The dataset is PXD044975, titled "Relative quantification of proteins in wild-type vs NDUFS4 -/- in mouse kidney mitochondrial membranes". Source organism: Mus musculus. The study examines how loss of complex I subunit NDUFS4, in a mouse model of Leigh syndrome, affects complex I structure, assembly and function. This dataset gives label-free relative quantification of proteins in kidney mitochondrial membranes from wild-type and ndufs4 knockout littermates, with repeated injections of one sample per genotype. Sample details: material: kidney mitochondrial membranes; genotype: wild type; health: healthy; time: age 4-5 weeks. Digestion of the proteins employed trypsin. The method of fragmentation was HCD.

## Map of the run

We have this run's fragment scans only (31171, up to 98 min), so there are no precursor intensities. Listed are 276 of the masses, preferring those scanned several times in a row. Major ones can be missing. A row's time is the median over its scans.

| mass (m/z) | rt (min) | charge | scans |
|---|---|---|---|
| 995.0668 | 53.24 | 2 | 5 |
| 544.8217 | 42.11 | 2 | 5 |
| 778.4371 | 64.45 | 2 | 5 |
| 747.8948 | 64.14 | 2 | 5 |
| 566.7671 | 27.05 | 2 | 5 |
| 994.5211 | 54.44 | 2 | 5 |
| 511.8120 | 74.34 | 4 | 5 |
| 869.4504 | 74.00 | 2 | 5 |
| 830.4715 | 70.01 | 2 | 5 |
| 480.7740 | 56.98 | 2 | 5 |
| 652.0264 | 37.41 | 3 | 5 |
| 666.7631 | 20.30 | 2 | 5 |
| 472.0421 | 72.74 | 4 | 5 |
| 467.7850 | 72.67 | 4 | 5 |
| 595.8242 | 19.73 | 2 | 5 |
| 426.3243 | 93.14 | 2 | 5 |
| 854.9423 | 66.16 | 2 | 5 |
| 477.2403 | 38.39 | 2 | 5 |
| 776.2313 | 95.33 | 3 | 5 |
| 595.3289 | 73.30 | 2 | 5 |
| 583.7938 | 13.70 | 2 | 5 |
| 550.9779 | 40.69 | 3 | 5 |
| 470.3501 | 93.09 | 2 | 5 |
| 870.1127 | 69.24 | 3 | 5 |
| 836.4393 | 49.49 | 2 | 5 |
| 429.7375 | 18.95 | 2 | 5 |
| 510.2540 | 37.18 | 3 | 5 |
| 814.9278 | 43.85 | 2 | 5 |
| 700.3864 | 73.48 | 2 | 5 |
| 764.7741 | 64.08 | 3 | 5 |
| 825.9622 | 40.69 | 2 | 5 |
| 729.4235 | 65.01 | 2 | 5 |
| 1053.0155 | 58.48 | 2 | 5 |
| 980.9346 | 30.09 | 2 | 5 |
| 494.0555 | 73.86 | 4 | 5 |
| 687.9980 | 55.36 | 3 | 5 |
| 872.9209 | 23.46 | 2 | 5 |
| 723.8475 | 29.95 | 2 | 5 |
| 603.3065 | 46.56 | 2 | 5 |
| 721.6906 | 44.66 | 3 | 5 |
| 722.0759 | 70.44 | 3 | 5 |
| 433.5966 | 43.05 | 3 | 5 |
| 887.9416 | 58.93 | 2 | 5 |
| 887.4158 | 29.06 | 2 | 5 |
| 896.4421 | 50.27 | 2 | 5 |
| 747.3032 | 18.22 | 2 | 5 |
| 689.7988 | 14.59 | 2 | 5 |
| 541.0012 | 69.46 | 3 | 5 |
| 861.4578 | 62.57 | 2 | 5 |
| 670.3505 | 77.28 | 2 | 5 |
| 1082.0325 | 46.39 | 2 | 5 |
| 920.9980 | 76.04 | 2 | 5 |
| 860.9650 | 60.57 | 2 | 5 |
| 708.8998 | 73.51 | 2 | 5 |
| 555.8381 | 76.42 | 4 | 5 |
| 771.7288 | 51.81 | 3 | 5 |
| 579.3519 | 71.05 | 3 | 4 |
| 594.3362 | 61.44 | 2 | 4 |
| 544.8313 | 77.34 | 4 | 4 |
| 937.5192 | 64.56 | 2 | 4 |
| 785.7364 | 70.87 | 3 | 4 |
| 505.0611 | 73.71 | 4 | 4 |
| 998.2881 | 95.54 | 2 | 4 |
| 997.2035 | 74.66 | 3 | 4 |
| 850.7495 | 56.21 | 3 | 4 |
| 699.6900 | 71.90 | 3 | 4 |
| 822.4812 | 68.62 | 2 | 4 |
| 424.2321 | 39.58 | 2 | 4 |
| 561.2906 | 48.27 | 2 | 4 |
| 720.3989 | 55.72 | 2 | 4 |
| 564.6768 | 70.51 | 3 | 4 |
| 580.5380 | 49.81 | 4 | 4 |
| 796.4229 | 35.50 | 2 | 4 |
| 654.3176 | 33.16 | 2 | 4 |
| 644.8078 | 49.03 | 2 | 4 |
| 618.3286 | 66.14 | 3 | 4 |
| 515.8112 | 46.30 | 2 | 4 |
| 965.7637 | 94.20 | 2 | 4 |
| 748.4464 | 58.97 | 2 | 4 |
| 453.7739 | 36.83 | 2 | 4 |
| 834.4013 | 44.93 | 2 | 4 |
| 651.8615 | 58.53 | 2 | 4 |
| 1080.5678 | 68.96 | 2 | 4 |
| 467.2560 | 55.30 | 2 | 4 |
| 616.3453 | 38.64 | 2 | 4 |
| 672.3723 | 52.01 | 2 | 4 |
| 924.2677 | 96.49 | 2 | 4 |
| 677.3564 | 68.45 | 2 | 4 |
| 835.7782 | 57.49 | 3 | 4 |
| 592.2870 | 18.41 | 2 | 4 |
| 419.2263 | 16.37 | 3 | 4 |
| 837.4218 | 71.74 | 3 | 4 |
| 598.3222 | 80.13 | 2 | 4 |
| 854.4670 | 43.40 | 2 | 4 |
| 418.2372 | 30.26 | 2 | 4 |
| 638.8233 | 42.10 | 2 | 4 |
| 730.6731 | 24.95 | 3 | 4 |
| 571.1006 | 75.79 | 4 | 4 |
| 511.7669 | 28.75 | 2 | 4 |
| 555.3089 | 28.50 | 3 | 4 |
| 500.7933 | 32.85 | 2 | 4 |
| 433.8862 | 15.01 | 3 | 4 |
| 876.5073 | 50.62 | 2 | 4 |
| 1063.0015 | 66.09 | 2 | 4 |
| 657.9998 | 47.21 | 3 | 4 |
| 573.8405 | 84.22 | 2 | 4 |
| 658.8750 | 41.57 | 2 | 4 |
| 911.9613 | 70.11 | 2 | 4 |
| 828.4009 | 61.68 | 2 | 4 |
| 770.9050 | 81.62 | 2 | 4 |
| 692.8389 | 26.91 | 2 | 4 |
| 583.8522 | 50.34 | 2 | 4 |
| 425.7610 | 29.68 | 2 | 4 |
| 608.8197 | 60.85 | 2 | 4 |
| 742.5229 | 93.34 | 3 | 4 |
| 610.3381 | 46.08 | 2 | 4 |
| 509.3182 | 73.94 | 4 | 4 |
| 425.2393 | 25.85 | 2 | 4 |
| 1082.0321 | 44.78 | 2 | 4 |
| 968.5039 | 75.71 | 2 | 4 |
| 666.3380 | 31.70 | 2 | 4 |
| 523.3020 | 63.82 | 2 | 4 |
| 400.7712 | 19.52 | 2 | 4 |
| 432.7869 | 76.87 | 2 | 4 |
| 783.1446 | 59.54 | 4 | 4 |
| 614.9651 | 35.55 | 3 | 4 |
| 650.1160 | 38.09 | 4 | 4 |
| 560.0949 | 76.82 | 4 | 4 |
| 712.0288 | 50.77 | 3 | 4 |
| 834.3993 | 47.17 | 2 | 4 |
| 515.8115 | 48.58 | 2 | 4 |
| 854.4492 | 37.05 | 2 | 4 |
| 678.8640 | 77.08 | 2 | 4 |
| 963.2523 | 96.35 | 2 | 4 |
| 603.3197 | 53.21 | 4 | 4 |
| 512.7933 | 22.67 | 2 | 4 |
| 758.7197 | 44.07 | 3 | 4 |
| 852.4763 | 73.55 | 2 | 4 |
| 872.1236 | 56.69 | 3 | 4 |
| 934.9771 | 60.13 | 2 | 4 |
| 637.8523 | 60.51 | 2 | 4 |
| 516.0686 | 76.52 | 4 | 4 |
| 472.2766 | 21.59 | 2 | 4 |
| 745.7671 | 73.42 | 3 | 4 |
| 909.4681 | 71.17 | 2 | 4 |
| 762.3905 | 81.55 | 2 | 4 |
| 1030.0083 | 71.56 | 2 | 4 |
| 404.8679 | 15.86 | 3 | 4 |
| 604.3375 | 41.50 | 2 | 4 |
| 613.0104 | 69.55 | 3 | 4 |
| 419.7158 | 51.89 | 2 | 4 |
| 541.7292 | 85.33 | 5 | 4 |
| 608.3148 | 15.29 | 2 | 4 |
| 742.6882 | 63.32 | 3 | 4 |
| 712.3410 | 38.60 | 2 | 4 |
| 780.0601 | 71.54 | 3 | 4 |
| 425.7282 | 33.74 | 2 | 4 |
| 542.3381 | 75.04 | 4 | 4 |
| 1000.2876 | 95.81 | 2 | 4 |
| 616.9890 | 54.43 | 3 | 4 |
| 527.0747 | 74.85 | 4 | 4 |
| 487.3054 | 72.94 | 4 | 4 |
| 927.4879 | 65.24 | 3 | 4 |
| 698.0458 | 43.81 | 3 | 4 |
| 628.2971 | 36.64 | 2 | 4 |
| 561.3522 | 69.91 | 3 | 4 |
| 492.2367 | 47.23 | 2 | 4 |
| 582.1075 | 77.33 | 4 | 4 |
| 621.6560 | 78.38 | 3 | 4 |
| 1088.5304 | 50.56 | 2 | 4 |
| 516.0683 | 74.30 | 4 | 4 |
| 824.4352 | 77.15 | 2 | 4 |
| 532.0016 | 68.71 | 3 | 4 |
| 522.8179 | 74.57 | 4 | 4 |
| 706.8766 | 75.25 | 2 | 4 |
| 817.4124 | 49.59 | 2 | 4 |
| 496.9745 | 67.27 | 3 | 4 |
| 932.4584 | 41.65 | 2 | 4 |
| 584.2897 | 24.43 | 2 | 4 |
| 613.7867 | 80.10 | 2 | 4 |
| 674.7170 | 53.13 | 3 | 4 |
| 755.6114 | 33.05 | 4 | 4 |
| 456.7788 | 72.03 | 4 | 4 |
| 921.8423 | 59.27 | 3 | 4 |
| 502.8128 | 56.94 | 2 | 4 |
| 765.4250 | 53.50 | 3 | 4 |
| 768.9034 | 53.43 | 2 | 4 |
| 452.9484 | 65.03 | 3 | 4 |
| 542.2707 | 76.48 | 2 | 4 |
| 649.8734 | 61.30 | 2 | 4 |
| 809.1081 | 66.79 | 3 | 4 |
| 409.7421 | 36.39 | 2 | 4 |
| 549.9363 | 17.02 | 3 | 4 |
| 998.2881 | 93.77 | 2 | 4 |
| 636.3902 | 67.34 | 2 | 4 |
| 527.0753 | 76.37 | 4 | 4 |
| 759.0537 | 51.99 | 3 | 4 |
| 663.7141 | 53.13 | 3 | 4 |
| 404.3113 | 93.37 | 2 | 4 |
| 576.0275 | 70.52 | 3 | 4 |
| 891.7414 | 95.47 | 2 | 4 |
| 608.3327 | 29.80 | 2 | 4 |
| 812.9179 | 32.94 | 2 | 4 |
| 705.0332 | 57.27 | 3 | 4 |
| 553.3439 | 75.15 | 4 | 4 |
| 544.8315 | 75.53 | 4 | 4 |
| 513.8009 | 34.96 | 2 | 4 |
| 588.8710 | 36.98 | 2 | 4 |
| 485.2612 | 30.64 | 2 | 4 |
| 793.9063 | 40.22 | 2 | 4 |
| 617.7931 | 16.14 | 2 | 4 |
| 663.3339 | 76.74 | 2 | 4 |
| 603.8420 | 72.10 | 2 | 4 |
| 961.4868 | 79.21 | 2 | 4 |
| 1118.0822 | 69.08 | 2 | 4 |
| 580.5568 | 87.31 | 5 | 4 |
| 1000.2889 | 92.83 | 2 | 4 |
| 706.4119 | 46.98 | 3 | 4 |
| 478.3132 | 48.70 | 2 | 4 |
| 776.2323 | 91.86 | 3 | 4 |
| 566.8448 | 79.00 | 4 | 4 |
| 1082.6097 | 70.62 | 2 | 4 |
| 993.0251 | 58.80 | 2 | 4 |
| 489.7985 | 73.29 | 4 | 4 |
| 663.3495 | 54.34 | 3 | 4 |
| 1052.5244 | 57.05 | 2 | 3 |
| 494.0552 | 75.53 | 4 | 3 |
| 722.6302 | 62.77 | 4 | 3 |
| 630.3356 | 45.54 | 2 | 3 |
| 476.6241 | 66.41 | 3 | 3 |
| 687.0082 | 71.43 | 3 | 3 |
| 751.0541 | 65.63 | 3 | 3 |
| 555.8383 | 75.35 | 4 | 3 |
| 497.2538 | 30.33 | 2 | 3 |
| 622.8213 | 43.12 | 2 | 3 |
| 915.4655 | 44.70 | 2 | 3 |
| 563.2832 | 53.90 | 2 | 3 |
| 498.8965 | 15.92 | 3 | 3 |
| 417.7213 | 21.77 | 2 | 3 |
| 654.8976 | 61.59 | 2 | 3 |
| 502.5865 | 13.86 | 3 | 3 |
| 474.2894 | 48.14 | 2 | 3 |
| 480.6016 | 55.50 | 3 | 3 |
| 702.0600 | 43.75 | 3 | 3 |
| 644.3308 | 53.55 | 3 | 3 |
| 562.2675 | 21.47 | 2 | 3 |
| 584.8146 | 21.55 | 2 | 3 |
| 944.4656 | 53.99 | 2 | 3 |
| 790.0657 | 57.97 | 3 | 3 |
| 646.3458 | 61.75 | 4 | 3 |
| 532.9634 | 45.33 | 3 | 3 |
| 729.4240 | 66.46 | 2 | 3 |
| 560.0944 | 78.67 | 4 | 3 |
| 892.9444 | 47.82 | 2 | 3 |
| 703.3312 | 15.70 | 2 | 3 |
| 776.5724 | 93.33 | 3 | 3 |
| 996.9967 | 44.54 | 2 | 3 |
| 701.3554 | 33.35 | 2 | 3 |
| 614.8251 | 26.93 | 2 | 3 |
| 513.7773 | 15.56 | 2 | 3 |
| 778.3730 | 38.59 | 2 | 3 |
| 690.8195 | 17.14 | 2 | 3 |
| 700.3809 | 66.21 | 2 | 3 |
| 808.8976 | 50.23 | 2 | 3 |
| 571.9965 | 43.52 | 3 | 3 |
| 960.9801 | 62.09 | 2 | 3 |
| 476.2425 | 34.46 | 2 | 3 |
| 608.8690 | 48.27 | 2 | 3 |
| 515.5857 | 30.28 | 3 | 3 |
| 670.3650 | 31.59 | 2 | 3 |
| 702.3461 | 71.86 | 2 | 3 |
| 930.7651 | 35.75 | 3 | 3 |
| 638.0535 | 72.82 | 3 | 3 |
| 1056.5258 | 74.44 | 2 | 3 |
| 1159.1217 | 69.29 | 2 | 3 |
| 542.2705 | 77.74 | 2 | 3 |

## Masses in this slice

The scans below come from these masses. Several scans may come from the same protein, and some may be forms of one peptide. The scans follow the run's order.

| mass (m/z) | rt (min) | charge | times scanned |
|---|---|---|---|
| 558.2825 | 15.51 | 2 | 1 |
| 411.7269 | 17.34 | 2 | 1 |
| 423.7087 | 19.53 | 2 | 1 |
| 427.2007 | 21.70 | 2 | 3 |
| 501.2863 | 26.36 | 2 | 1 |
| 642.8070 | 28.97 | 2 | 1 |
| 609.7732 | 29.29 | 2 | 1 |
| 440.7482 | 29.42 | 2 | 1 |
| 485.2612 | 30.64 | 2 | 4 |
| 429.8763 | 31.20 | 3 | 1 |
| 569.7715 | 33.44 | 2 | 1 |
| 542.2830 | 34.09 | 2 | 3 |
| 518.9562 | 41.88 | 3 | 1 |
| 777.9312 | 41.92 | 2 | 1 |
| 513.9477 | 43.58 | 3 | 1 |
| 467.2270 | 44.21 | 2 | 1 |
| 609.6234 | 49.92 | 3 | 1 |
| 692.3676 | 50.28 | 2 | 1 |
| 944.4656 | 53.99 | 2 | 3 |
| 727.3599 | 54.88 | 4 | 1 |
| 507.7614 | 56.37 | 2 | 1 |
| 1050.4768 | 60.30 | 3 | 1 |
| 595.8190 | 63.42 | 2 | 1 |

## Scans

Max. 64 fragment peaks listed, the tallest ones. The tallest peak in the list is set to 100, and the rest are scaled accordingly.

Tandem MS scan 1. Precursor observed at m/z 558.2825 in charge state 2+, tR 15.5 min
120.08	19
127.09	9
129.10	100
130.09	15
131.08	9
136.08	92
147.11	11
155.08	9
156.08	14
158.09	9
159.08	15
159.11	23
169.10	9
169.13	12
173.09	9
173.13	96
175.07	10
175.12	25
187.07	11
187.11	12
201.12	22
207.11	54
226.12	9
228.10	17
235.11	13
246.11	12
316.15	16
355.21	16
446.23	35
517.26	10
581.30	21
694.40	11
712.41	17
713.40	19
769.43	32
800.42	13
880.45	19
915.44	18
Best candidate: TVDSPVAPSDK
Est. probability: 99%
From: Presequence protease, mitochondrial (Pitrm1, Q8K411)
Peak identities:
129.10,y1-H2O
130.09,y1-NH3
147.11,y1
173.13,a2
201.12,b2
316.15,b3
446.23,y4
517.26,y5
800.42,y8
915.44,y9

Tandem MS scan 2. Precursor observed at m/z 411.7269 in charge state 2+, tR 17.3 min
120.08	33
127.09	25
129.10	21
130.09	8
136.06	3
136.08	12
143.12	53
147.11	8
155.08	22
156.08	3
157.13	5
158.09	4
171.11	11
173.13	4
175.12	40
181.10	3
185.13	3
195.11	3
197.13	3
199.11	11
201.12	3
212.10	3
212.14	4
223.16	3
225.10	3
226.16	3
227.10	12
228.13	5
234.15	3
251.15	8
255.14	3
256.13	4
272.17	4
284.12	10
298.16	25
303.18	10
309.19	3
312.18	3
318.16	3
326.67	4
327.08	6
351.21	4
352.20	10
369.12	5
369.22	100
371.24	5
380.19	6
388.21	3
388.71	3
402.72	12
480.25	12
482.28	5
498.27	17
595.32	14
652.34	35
Best candidate: GLGPEPPR
Est. probability: 99%
From: Acyl-coenzyme A diphosphatase NUDT19 (Nudt19, P11930)
Peak identities:
127.09,internal GP-CO
143.12,a2
155.08,internal GP
158.09,y1-NH3
171.11,b2
175.12,y1
195.11,internal PP
199.11,internal PE-CO
227.10,internal PE
228.13,b3
255.14,y2-NH3
272.17,y2
284.12,internal GPE
298.16,y5++
318.16,y6-NH3++
326.67,y6++
351.21,y3-H2O
352.20,y3-NH3
369.22,y3
402.72,prec-H2O++
480.25,y4-H2O
498.27,y4
595.32,y5
652.34,y6

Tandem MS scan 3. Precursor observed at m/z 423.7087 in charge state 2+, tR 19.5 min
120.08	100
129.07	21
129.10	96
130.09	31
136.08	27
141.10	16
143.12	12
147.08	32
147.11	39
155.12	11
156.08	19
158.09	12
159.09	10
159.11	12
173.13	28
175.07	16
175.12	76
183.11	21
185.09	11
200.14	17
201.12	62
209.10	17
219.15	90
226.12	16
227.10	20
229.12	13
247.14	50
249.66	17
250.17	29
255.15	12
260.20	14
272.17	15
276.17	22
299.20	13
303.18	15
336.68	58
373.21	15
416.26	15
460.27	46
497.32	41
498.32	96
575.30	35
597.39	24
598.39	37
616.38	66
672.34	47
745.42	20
Best candidate: SSPDWVR
Est. probability: 95%
From: Acyl-coenzyme A diphosphatase NUDT19 (Nudt19, P11930)
Peak identities:
147.08,a2
158.09,y1-NH3
159.09,immonium W
175.07,b2
175.12,y1
336.68,y5++
460.27,y3
575.30,y4
672.34,y5

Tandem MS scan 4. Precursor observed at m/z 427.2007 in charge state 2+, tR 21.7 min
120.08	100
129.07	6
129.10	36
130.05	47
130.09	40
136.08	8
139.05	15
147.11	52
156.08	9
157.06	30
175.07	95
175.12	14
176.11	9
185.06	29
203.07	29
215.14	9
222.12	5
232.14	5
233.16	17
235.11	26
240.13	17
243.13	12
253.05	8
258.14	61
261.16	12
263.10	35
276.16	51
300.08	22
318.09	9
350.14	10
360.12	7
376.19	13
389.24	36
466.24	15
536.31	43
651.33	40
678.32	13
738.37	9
Best candidate: DSDFLEK
Est. probability: 99%
From: Acyl-coenzyme A diphosphatase NUDT19 (Nudt19, P11930)
Peak identities:
120.08,immonium F
129.10,y1-H2O
130.09,y1-NH3
147.11,y1
175.07,a2
185.06,b2-H2O
203.07,b2
215.14,internal LE-CO
233.16,internal FL-CO
235.11,internal DF-CO
243.13,internal LE
258.14,y2-H2O
261.16,internal FL
263.10,internal DF
276.16,y2
300.08,b3-H2O
318.09,b3
350.14,internal SDF
376.19,internal DFL
389.24,y3
536.31,y4
651.33,y5
738.37,y6

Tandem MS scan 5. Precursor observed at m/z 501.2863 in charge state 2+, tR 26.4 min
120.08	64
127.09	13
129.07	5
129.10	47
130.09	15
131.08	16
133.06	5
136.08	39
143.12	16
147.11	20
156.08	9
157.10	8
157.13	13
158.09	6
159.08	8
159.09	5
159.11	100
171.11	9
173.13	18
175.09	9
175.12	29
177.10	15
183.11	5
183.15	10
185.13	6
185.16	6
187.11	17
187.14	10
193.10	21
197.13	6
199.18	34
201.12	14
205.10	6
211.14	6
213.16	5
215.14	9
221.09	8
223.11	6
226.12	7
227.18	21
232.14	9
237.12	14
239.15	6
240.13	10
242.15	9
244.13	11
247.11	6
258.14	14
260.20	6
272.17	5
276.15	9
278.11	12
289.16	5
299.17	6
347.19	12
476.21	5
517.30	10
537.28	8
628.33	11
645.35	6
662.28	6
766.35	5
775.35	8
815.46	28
Best candidate: SVGLQGIAEK
Est. probability: 99%
From: Presequence protease, mitochondrial (Pitrm1, Q8K411)
Peak identities:
129.10,y1-H2O
130.09,y1-NH3
147.11,y1
159.11,a2
187.11,b2
226.12,b3-H2O
242.15,internal GIA
244.13,b3
258.14,y2-H2O
276.15,y2
299.17,internal GLQ
347.19,y3
517.30,y5
628.33,y6-NH3
645.35,y6
815.46,y8

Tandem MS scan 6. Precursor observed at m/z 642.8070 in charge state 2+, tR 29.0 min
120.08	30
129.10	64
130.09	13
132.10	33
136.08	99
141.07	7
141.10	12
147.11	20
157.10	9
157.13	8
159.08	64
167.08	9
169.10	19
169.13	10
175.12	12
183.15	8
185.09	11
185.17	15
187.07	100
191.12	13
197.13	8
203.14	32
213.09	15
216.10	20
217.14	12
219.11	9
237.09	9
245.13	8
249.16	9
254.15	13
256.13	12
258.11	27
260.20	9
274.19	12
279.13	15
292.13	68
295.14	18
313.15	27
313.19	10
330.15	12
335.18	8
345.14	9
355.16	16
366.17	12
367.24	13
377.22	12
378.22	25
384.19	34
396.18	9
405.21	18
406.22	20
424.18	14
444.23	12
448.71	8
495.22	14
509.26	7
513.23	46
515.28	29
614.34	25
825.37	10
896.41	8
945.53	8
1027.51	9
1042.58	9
Best candidate: DAAPASQEPSQAL
Est. probability: 99%
From: Acyl-coenzyme A diphosphatase NUDT19 (Nudt19, P11930)
Peak identities:
132.10,y1
159.08,a2
187.07,b2
203.14,y2
256.13,internal PAS
258.11,b3
295.14,internal PSQ-H2O
313.15,internal PSQ
313.19,y3-H2O
345.14,internal SQE
355.16,b4
384.19,internal PASQ
495.22,b6-H2O
513.23,b6
515.28,y5
1027.51,y10

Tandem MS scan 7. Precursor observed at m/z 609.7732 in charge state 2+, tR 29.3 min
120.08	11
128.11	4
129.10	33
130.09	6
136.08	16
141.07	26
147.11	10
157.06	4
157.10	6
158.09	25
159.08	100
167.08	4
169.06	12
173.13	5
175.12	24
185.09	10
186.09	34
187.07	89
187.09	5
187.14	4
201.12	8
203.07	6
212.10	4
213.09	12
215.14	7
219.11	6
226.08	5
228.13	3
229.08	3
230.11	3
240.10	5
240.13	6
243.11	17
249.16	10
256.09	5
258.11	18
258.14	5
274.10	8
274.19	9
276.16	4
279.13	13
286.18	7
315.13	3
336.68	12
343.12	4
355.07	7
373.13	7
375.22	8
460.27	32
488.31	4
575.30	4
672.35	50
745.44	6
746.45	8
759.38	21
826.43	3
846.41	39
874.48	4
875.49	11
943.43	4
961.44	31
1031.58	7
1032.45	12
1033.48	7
Against scan 3, this peptide measures about 372.13 Da heavier. The peaks in common include that scan's y1, y3, y4, y5 and y5++.
Best candidate: DAADSSPDWVR
Est. probability: 99%
From: Acyl-coenzyme A diphosphatase NUDT19 (Nudt19, P11930)
Peak identities:
157.10,internal SP-CO
158.09,y1-NH3
159.08,a2
167.08,internal SP-H2O
169.06,b2-H2O
175.12,y1
185.09,internal SP
187.07,b2
203.07,internal DS
213.09,internal PD
230.11,a3
240.10,b3-H2O
256.09,internal ADS-H2O
258.11,b3
274.10,internal ADS
274.19,y2
336.68,y5++
373.13,b4
460.27,y3
575.30,y4
672.35,y5
759.38,y6
846.41,y7
943.43,y8-H2O
961.44,y8

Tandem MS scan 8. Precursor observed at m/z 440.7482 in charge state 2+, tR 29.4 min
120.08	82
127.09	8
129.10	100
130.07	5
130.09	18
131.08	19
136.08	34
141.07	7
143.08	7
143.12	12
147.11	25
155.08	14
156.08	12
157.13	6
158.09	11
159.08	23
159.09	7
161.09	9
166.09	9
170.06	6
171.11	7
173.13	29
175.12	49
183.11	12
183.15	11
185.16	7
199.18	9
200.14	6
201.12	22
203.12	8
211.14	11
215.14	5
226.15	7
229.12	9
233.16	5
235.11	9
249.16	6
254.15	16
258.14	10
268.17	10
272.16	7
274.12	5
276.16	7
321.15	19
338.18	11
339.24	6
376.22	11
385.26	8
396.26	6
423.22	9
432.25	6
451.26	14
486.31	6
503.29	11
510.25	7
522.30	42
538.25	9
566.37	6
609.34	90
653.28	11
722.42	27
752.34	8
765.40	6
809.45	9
Best candidate: ASLSALYR
Est. probability: 99%
From: Acyl-coenzyme A diphosphatase NUDT19 (Nudt19, P11930)
Peak identities:
131.08,a2
136.08,immonium Y
141.07,b2-H2O
158.09,y1-NH3
159.08,b2
175.12,y1
254.15,b3-H2O
272.16,b3
321.15,y2-NH3
338.18,y2
451.26,y3
522.30,y4
609.34,y5
722.42,y6
809.45,y7

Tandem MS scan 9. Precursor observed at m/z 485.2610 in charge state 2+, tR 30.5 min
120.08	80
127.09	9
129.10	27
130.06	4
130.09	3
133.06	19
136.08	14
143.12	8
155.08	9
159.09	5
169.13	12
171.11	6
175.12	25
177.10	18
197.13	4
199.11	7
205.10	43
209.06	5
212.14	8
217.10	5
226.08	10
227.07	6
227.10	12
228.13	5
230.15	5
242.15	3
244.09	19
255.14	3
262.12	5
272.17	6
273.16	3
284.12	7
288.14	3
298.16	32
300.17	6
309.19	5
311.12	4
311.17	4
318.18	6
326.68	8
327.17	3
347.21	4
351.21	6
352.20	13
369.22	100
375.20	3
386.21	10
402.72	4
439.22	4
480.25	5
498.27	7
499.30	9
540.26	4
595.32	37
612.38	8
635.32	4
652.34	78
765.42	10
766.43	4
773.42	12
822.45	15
Against scan 2, this peptide measures about 147.07 Da heavier. Shared peaks include scan 2's y1, y2, y3, y4, y5, y5++, y6 and y6++. Moved by the same mass: that scan's b2 to 318.18 (b3 here), b3 to 375.20 (b4 here).
Best candidate: FGLGPEPPR
Est. probability: 99%
From: Acyl-coenzyme A diphosphatase NUDT19 (Nudt19, P11930)
Peak identities:
120.08,immonium F
127.09,internal GP-CO
143.12,internal GL-CO
155.08,internal GP
171.11,internal GL
175.12,y1
177.10,a2
199.11,internal PE-CO
205.10,b2
227.10,internal PE
228.13,internal GLG
255.14,y2-NH3
272.17,y2
284.12,internal GPE
298.16,y5++
300.17,b3-H2O
318.18,b3
326.68,y6++
347.21,a4
351.21,y3-H2O
352.20,y3-NH3
369.22,y3
375.20,b4
402.72,y8-H2O++
480.25,y4-H2O
498.27,y4
595.32,y5
635.32,y6-NH3
652.34,y6
765.42,y7
822.45,y8

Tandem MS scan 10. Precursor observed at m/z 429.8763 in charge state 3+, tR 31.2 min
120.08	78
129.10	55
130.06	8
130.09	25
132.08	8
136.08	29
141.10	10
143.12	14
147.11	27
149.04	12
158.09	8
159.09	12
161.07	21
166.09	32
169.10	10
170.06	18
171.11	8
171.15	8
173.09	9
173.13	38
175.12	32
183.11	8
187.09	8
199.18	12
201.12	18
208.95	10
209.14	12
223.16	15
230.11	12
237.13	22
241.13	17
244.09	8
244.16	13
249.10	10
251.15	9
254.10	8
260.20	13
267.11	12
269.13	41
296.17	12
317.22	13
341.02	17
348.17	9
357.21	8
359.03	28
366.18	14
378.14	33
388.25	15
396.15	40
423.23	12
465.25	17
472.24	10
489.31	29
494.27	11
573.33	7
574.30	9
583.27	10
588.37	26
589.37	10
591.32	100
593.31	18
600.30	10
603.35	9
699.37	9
Best candidate: GMEEHIPATFR
Est. probability: 65%
Not ruled out: none of these (prob. 35%)
From: N-acetyltransferase family 8 member 3 (Nat8f3, Q9JIY8) (or a close relative), if the peptide is right
Peak identities:
120.08,immonium F
158.09,y1-NH3
161.07,a2
175.12,y1
296.17,y5++
378.14,internal EEH-H2O
396.15,internal EEH
423.23,y3
494.27,y4
574.30,y5-NH3
591.32,y5

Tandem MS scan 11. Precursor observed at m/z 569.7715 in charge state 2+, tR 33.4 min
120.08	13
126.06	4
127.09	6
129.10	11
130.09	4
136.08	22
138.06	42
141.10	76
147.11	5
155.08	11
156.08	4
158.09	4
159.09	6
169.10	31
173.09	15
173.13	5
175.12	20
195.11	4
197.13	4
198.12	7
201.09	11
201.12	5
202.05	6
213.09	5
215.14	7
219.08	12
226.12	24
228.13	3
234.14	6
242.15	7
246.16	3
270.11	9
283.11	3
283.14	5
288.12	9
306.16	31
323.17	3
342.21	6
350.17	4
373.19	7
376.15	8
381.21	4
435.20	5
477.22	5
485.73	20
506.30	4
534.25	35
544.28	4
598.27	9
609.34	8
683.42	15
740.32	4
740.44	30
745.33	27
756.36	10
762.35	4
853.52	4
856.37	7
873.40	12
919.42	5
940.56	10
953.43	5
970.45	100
Best candidate: APPQFYEMR
Est. probability: 99%
From: Acyl-coenzyme A diphosphatase NUDT19 (Nudt19, P11930)
Peak identities:
120.08,immonium F
136.08,immonium Y
141.10,a2
158.09,y1-NH3
169.10,b2
175.12,y1
195.11,internal PP
198.12,internal PQ-CO
226.12,internal PQ
306.16,y2
323.17,internal PPQ
373.19,internal PQF
435.20,y3
477.22,y7-NH3++
485.73,y7++
534.25,y8++
598.27,y4
745.33,y5
762.35,internal PPQFYE
856.37,y6-NH3
873.40,y6
970.45,y7

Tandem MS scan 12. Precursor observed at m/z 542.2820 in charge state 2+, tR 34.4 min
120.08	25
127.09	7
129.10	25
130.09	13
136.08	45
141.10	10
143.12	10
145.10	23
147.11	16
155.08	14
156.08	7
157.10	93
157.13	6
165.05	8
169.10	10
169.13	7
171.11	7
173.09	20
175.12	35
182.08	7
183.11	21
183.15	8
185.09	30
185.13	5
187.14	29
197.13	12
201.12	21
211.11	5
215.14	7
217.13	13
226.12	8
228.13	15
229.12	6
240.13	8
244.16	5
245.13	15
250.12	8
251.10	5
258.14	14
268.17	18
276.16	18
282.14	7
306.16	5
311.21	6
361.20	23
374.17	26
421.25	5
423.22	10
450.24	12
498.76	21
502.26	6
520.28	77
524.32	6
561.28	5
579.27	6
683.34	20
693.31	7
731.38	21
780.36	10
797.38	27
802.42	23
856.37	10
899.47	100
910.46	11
Best candidate: SPPAGLAEWR
Est. probability: 99%
From: Acyl-coenzyme A diphosphatase NUDT19 (Nudt19, P11930)
Peak identities:
157.10,a2
175.12,y1
185.09,b2
226.12,internal PAG
282.14,b3
361.20,y2
450.24,y8++
498.76,y9++
561.28,y4
731.38,y6
802.42,y7
899.47,y8

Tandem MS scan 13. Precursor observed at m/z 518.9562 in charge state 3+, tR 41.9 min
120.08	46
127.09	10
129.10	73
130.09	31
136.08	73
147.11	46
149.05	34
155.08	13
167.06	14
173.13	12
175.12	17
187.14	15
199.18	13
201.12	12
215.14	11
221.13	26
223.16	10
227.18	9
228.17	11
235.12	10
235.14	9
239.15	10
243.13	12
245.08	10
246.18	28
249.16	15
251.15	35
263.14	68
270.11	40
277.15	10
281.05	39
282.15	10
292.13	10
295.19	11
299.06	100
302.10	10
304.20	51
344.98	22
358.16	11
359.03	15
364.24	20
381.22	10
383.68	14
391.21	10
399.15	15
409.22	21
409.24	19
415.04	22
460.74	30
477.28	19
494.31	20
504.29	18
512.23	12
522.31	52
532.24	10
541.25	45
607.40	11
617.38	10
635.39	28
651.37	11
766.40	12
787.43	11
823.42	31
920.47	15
Best candidate: GTIHLLPGDELYVK
Est. probability: 99%
From: Acyl-coenzyme A diphosphatase NUDT19 (Nudt19, P11930)
Peak identities:
129.10,y1-H2O
130.09,y1-NH3
136.08,immonium Y
147.11,y1
228.17,y2-H2O
246.18,y2
270.11,internal PGD
302.10,internal GDE
358.16,internal DEL
364.24,internal IHL
381.22,a4
391.21,b4-H2O
399.15,internal PGDE
409.22,b4
409.24,y3
460.74,y8++
494.31,a5
504.29,b5-H2O
512.23,internal PGDEL
522.31,b5
607.40,a6
617.38,b6-H2O
635.39,b6
651.37,y5
766.40,y6
823.42,y7
920.47,y8

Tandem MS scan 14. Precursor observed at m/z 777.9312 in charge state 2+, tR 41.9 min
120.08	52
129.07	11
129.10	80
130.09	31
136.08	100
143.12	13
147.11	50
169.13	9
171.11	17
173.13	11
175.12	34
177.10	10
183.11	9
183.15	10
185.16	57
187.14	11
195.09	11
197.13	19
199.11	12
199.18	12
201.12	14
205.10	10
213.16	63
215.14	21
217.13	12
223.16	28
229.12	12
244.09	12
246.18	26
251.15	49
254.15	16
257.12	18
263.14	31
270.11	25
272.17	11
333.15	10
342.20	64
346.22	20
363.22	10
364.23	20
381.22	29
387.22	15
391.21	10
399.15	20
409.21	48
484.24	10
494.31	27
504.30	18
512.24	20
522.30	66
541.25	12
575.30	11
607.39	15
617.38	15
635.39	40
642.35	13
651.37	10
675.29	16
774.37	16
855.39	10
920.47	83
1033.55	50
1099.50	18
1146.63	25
The same neutral mass as scan 13, at another charge and at about the same time. Recurring here: scan 13's b5, b6, y1, y2, y5 and y8.
Best candidate: GTIHLLPGDELYVK
Est. probability: 99%
From: Acyl-coenzyme A diphosphatase NUDT19 (Nudt19, P11930)
Peak identities:
129.10,y1-H2O
130.09,y1-NH3
136.08,immonium Y
147.11,y1
246.18,y2
254.15,b3-H2O
270.11,internal PGD
364.23,internal IHL
391.21,b4-H2O
399.15,internal PGDE
494.31,a5
504.30,b5-H2O
512.24,internal PGDEL
522.30,b5
607.39,a6
617.38,b6-H2O
635.39,b6
642.35,y11++
651.37,y5
675.29,internal PGDELY
920.47,y8

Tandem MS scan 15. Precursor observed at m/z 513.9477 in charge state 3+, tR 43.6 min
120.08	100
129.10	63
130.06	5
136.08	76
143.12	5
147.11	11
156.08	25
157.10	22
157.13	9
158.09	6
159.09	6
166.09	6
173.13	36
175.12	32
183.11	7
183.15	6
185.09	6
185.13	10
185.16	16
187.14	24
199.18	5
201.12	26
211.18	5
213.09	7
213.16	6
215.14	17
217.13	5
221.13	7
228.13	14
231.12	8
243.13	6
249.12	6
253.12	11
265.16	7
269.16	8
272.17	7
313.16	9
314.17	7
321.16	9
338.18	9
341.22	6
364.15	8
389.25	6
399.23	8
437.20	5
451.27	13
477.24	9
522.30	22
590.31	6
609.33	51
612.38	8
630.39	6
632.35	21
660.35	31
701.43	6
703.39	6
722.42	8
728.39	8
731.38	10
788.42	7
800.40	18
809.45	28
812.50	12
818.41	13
Compared with scan 8, this peptide measures about 659.34 Da heavier. The peaks in common include that scan's y1, y2, y3, y4, y5, y6 and y7. Shifted by that mass: scan 8's b2 to 818.41 (b7 here).
Best candidate: RLENFASLSALYR
Est. probability: 99%
From: Acyl-coenzyme A diphosphatase NUDT19 (Nudt19, P11930)
Peak identities:
120.08,immonium F
136.08,immonium Y
157.13,internal AL-CO
158.09,y1-NH3
173.13,internal SL-CO
175.12,y1
183.11,internal SL-H2O
185.13,internal AL
201.12,internal SL
215.14,internal LE-CO
243.13,internal LE
321.16,y2-NH3
338.18,y2
399.23,b3
451.27,y3
522.30,y4
609.33,y5
632.35,a5
660.35,b5
703.39,a6
722.42,y6
731.38,b6
800.40,b7-H2O
809.45,y7
818.41,b7

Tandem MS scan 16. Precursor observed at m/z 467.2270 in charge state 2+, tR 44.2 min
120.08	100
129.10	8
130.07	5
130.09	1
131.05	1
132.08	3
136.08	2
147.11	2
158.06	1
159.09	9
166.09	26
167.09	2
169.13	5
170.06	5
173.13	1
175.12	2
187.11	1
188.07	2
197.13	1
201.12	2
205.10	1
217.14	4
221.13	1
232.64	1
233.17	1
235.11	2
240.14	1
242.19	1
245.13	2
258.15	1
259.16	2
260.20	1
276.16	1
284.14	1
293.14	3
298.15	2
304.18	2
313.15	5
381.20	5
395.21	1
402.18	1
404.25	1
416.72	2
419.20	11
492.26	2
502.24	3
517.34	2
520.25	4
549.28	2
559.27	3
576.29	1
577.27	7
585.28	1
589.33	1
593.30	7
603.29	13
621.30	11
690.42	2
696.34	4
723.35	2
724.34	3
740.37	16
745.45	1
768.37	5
Best candidate: RFDTTFF
Est. probability: 95%
From: Acyl-coenzyme A diphosphatase NUDT19 (Nudt19, P11930)
Peak identities:
120.08,immonium F
166.09,y1
167.09,y1 M+1
304.18,b2
313.15,y2
402.18,b3-NH3
419.20,b3
502.24,b4-H2O
520.25,b4
593.30,a5
603.29,b5-H2O
621.30,b5
740.37,a6
768.37,b6

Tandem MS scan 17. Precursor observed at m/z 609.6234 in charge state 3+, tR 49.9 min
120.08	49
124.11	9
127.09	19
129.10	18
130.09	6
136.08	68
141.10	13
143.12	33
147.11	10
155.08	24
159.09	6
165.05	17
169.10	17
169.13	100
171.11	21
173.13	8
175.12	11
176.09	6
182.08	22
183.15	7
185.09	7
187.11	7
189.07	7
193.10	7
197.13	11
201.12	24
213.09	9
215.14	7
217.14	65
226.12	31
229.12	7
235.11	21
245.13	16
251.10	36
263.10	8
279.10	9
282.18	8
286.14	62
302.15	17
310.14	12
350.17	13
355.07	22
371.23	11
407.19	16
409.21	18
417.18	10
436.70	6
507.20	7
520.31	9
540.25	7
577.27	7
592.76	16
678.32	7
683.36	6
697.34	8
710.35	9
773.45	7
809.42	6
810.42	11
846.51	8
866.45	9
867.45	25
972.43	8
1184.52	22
Best candidate: IMGLDLPDGGHLTHGYM
Est. probability: 75%
Not ruled out: none of these (prob. 25%)
From: Serine hydroxymethyltransferase, mitochondrial (Shmt2, Q9CZN7), if the peptide is right
Peak identities:
136.08,immonium Y
217.14,a2
245.13,b2
302.15,b3
507.20,y4
592.76,y11++
972.43,y9
1184.52,y11

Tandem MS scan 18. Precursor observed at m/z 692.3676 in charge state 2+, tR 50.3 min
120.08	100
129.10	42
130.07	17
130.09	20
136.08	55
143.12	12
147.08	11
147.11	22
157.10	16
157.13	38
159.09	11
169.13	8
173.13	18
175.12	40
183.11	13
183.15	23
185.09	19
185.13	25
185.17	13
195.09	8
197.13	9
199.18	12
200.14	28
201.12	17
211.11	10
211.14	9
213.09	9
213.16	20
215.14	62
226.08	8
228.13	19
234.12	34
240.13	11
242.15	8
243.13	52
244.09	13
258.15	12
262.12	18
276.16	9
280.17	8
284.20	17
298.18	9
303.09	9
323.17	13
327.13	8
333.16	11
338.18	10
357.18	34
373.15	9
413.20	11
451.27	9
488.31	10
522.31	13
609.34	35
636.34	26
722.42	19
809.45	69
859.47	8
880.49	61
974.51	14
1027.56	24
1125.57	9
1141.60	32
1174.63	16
Relative to scan 15, the neutral mass is about 156.10 Da lighter. Shared peaks include scan 15's y1, y2, y3, y4, y5, y6 and y7. Shifted by that mass: that scan's b3 to 243.13 (b2 here).
Best candidate: LENFASLSALYR
Est. probability: 99%
From: Acyl-coenzyme A diphosphatase NUDT19 (Nudt19, P11930)
Peak identities:
120.08,immonium F
136.08,immonium Y
157.13,internal AL-CO
173.13,internal SL-CO
175.12,y1
183.11,internal SL-H2O
185.13,internal AL
201.12,internal SL
215.14,a2
226.08,internal EN-H2O
234.12,internal NF-CO
243.13,b2
244.09,internal EN
262.12,internal NF
333.16,internal NFA
338.18,y2
357.18,b3
451.27,y3
522.31,y4
609.34,y5
722.42,y6
809.45,y7
880.49,y8
1027.56,y9
1141.60,y10
Another precursor seems to contribute: IPSLDELEVIEK (2+), giving y1 147.11, b2 211.14, y2 276.16, b3 298.18, y4 488.31, y7 859.47, y8 974.51, y10 1174.63

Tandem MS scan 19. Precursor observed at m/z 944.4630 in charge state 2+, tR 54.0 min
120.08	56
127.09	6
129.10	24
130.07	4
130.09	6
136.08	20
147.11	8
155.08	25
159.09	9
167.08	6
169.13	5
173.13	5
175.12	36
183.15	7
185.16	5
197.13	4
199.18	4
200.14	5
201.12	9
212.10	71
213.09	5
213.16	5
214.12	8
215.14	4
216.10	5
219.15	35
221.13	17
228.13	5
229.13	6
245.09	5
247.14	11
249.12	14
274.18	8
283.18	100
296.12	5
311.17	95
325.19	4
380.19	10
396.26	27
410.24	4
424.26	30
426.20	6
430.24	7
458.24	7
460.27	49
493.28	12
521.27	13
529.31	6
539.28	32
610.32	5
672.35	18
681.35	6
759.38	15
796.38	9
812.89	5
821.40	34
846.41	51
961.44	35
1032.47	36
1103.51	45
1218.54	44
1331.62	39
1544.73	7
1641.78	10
Relative to scan 7, this peptide measures about 669.38 Da heavier. Recurring here: that scan's y1, y2, y3, y5, y6, y7 and y8.
Best candidate: VFPGGVLDAADSSPDWVR
Est. probability: 99%
From: Acyl-coenzyme A diphosphatase NUDT19 (Nudt19, P11930)
Peak identities:
120.08,immonium F
127.09,internal PG-CO
155.08,internal PG
159.09,immonium W
175.12,y1
185.16,internal VL-CO
212.10,internal PGG
213.09,internal PD
213.16,internal VL
214.12,internal GGV
219.15,a2
247.14,b2
274.18,y2
311.17,internal PGGV
424.26,internal PGGVL
430.24,a5
458.24,b5
460.27,y3
539.28,internal PGGVLD
672.35,y5
759.38,y6
812.89,y16-NH3++
821.40,y16++
846.41,y7
961.44,y8
1032.47,y9
1103.51,y10
1218.54,y11
1331.62,y12
1544.73,y15
1641.78,y16

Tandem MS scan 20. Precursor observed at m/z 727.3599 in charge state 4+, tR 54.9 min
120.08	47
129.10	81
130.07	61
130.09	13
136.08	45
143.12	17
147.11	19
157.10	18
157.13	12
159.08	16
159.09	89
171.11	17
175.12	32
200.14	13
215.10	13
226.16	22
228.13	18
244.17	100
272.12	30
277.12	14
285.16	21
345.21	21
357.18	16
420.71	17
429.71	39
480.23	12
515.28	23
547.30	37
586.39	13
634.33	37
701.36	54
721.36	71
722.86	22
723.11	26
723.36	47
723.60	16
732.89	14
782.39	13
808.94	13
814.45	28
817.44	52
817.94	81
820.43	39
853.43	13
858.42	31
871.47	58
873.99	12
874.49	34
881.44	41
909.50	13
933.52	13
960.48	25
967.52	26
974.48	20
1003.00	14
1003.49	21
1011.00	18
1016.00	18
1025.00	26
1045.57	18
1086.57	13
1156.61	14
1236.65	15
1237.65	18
Best candidate: (+42.01)-SSSSSWRRAATVMLAAGWTHSSPAGFR
Est. probability: 90%
From: Acyl-coenzyme A diphosphatase NUDT19 (Nudt19, P11930)
Peak identities:
120.08,immonium F
159.09,immonium W
175.12,y1
272.12,internal SSP
420.71,y8-H2O++
429.71,y8++
480.23,y9++
547.30,y5
634.33,y6
721.36,y7
722.86,prec-H2O++++
723.11,prec-H2O++++ M+1
723.36,prec-H2O++++ M+2
858.42,y8
881.44,b17++
974.48,b18++
1016.00,b19-H2O++
1025.00,b19++

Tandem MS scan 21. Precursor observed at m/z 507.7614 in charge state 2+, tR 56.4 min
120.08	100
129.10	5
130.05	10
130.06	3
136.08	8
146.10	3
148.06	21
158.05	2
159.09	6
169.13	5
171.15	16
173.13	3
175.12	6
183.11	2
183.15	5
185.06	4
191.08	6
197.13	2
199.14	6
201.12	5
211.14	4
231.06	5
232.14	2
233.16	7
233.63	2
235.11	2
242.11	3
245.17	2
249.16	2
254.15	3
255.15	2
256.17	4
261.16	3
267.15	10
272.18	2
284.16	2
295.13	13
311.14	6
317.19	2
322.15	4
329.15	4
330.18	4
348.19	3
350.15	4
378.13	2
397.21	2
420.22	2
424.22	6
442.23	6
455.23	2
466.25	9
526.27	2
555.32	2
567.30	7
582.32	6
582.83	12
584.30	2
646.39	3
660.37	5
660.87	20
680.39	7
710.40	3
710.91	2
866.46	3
Best candidate: ISATSIFFE
Est. probability: 45%
Not ruled out: none of these (prob. 55%)
From: Serine hydroxymethyltransferase, mitochondrial (Shmt2, Q9CZN7) (or a close relative), if the peptide is right
Peak identities:
120.08,immonium F
130.05,y1-H2O
148.06,y1
173.13,a2
183.11,b2-H2O
201.12,b2
254.15,b3-H2O
295.13,y2
330.18,internal SIF-H2O
348.19,internal SIF
442.23,b5-H2O
555.32,b6-H2O

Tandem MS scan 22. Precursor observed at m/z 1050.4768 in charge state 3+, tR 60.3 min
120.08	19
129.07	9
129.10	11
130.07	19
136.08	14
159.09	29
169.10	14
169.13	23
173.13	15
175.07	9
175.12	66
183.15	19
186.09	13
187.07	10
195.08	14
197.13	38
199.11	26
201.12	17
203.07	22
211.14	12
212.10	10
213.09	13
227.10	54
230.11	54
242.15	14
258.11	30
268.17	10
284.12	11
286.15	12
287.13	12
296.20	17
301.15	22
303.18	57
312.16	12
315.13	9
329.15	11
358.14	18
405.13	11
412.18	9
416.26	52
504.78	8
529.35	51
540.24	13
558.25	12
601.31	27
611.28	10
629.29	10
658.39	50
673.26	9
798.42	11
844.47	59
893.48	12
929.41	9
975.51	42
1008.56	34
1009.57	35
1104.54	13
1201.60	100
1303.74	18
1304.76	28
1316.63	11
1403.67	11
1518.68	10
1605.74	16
Best candidate: TQAGEAAGGWTGQESLSDSDPEMWELLQR
Est. probability: 99%
From: Serine hydroxymethyltransferase, mitochondrial (Shmt2, Q9CZN7)
Peak identities:
129.07,internal AG
159.09,immonium W
173.13,internal SL-CO
175.07,internal SD-CO
175.12,y1
186.09,internal GQ
187.07,internal GE
199.11,internal PE-CO
201.12,internal SL
203.07,internal SD
212.10,b2-H2O
213.09,b2-NH3
227.10,internal PE
230.11,b2
242.15,internal LQ
258.11,internal QE
284.12,b3-NH3
286.15,y2-NH3
287.13,internal TGQ
301.15,b3
303.18,y2
315.13,internal GQE
329.15,internal AGEA
405.13,internal SDSD
416.26,y3
529.35,y4
540.24,b6-H2O
558.25,b6
601.31,y9++
611.28,b7-H2O
629.29,b7
658.39,y5
673.26,internal PEMWE
844.47,y6
929.41,b10
975.51,y7
1104.54,y8
1201.60,y9
1316.63,y10
1403.67,y11
1518.68,y12

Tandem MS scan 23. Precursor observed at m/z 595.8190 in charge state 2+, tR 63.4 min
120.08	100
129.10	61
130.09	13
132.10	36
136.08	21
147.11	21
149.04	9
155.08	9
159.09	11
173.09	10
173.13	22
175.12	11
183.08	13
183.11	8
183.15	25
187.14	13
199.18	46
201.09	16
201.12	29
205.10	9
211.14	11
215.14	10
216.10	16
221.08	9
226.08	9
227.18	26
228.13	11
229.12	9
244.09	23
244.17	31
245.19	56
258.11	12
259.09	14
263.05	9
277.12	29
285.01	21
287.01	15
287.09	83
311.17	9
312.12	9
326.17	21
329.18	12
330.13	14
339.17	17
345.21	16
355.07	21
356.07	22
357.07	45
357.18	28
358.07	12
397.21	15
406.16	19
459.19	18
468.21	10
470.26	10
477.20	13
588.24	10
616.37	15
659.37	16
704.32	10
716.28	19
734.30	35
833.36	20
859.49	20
Best candidate: EAFEEAGVLLL
Est. probability: 95%
From: Acyl-coenzyme A diphosphatase NUDT19 (Nudt19, P11930)
Peak identities:
120.08,immonium F
132.10,y1
173.09,a2
183.08,b2-H2O
201.09,b2
227.18,y2-H2O
228.13,internal AGV
245.19,y2
258.11,internal EAG
312.12,internal EEA-H2O
330.13,internal EEA
357.18,internal EAGV
406.16,internal FEE
459.19,b4-H2O
477.20,b4
716.28,b7-H2O
734.30,b7
833.36,b8

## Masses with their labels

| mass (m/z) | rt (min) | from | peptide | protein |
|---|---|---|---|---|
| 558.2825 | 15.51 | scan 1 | TVDSPVAPSDK | Pitrm1 |
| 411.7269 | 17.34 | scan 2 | GLGPEPPR | Nudt19 |
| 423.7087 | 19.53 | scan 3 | SSPDWVR | Nudt19 |
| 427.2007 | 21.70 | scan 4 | DSDFLEK | Nudt19 |
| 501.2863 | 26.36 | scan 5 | SVGLQGIAEK | Pitrm1 |
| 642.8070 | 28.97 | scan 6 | DAAPASQEPSQAL | Nudt19 |
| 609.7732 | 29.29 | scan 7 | DAADSSPDWVR | Nudt19 |
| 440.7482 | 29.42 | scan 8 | ASLSALYR | Nudt19 |
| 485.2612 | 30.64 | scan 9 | FGLGPEPPR | Nudt19 |
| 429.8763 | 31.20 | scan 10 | GMEEHIPATFR (uncertain) | Nat8f3 (or a close relative), if the peptide is right |
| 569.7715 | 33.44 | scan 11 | APPQFYEMR | Nudt19 |
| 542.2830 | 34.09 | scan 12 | SPPAGLAEWR | Nudt19 |
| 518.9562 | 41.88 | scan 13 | GTIHLLPGDELYVK | Nudt19 |
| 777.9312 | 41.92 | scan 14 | GTIHLLPGDELYVK | Nudt19 |
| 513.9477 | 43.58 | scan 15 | RLENFASLSALYR | Nudt19 |
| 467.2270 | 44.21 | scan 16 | RFDTTFF | Nudt19 |
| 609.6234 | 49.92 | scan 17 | IMGLDLPDGGHLTHGYM (uncertain) | Shmt2, if the peptide is right |
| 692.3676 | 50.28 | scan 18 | LENFASLSALYR | Nudt19 |
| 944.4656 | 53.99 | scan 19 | VFPGGVLDAADSSPDWVR | Nudt19 |
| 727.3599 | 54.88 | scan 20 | (+42.01)-SSSSSWRRAATVMLAAGWTHSSPAGFR | Nudt19 |
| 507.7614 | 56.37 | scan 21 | ISATSIFFE (only a guess) | Shmt2 (or a close relative), if the peptide is right |
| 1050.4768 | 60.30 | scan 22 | TQAGEAAGGWTGQESLSDSDPEMWELLQR | Shmt2 |
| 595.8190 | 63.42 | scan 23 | EAFEEAGVLLL | Nudt19 |

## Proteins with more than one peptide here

- Scans 1 and 5: 2 peptides of Presequence protease, mitochondrial (Pitrm1, Q8K411). These scans cover residues 390-399 and 961-971 of its 1036 residues.
- Scans 2, 3, 4, 6, 7, 8, 9, 11, 12, 13, 14, 15, 16, 18, 19, 20 and 23: 16 peptides of Acyl-coenzyme A diphosphatase NUDT19 (Nudt19, P11930). These scans cover residues 2-28, 46-63, 74-82, 112-122, 126-148, 190-196, 236-257 and 280-300 of its 357 residues.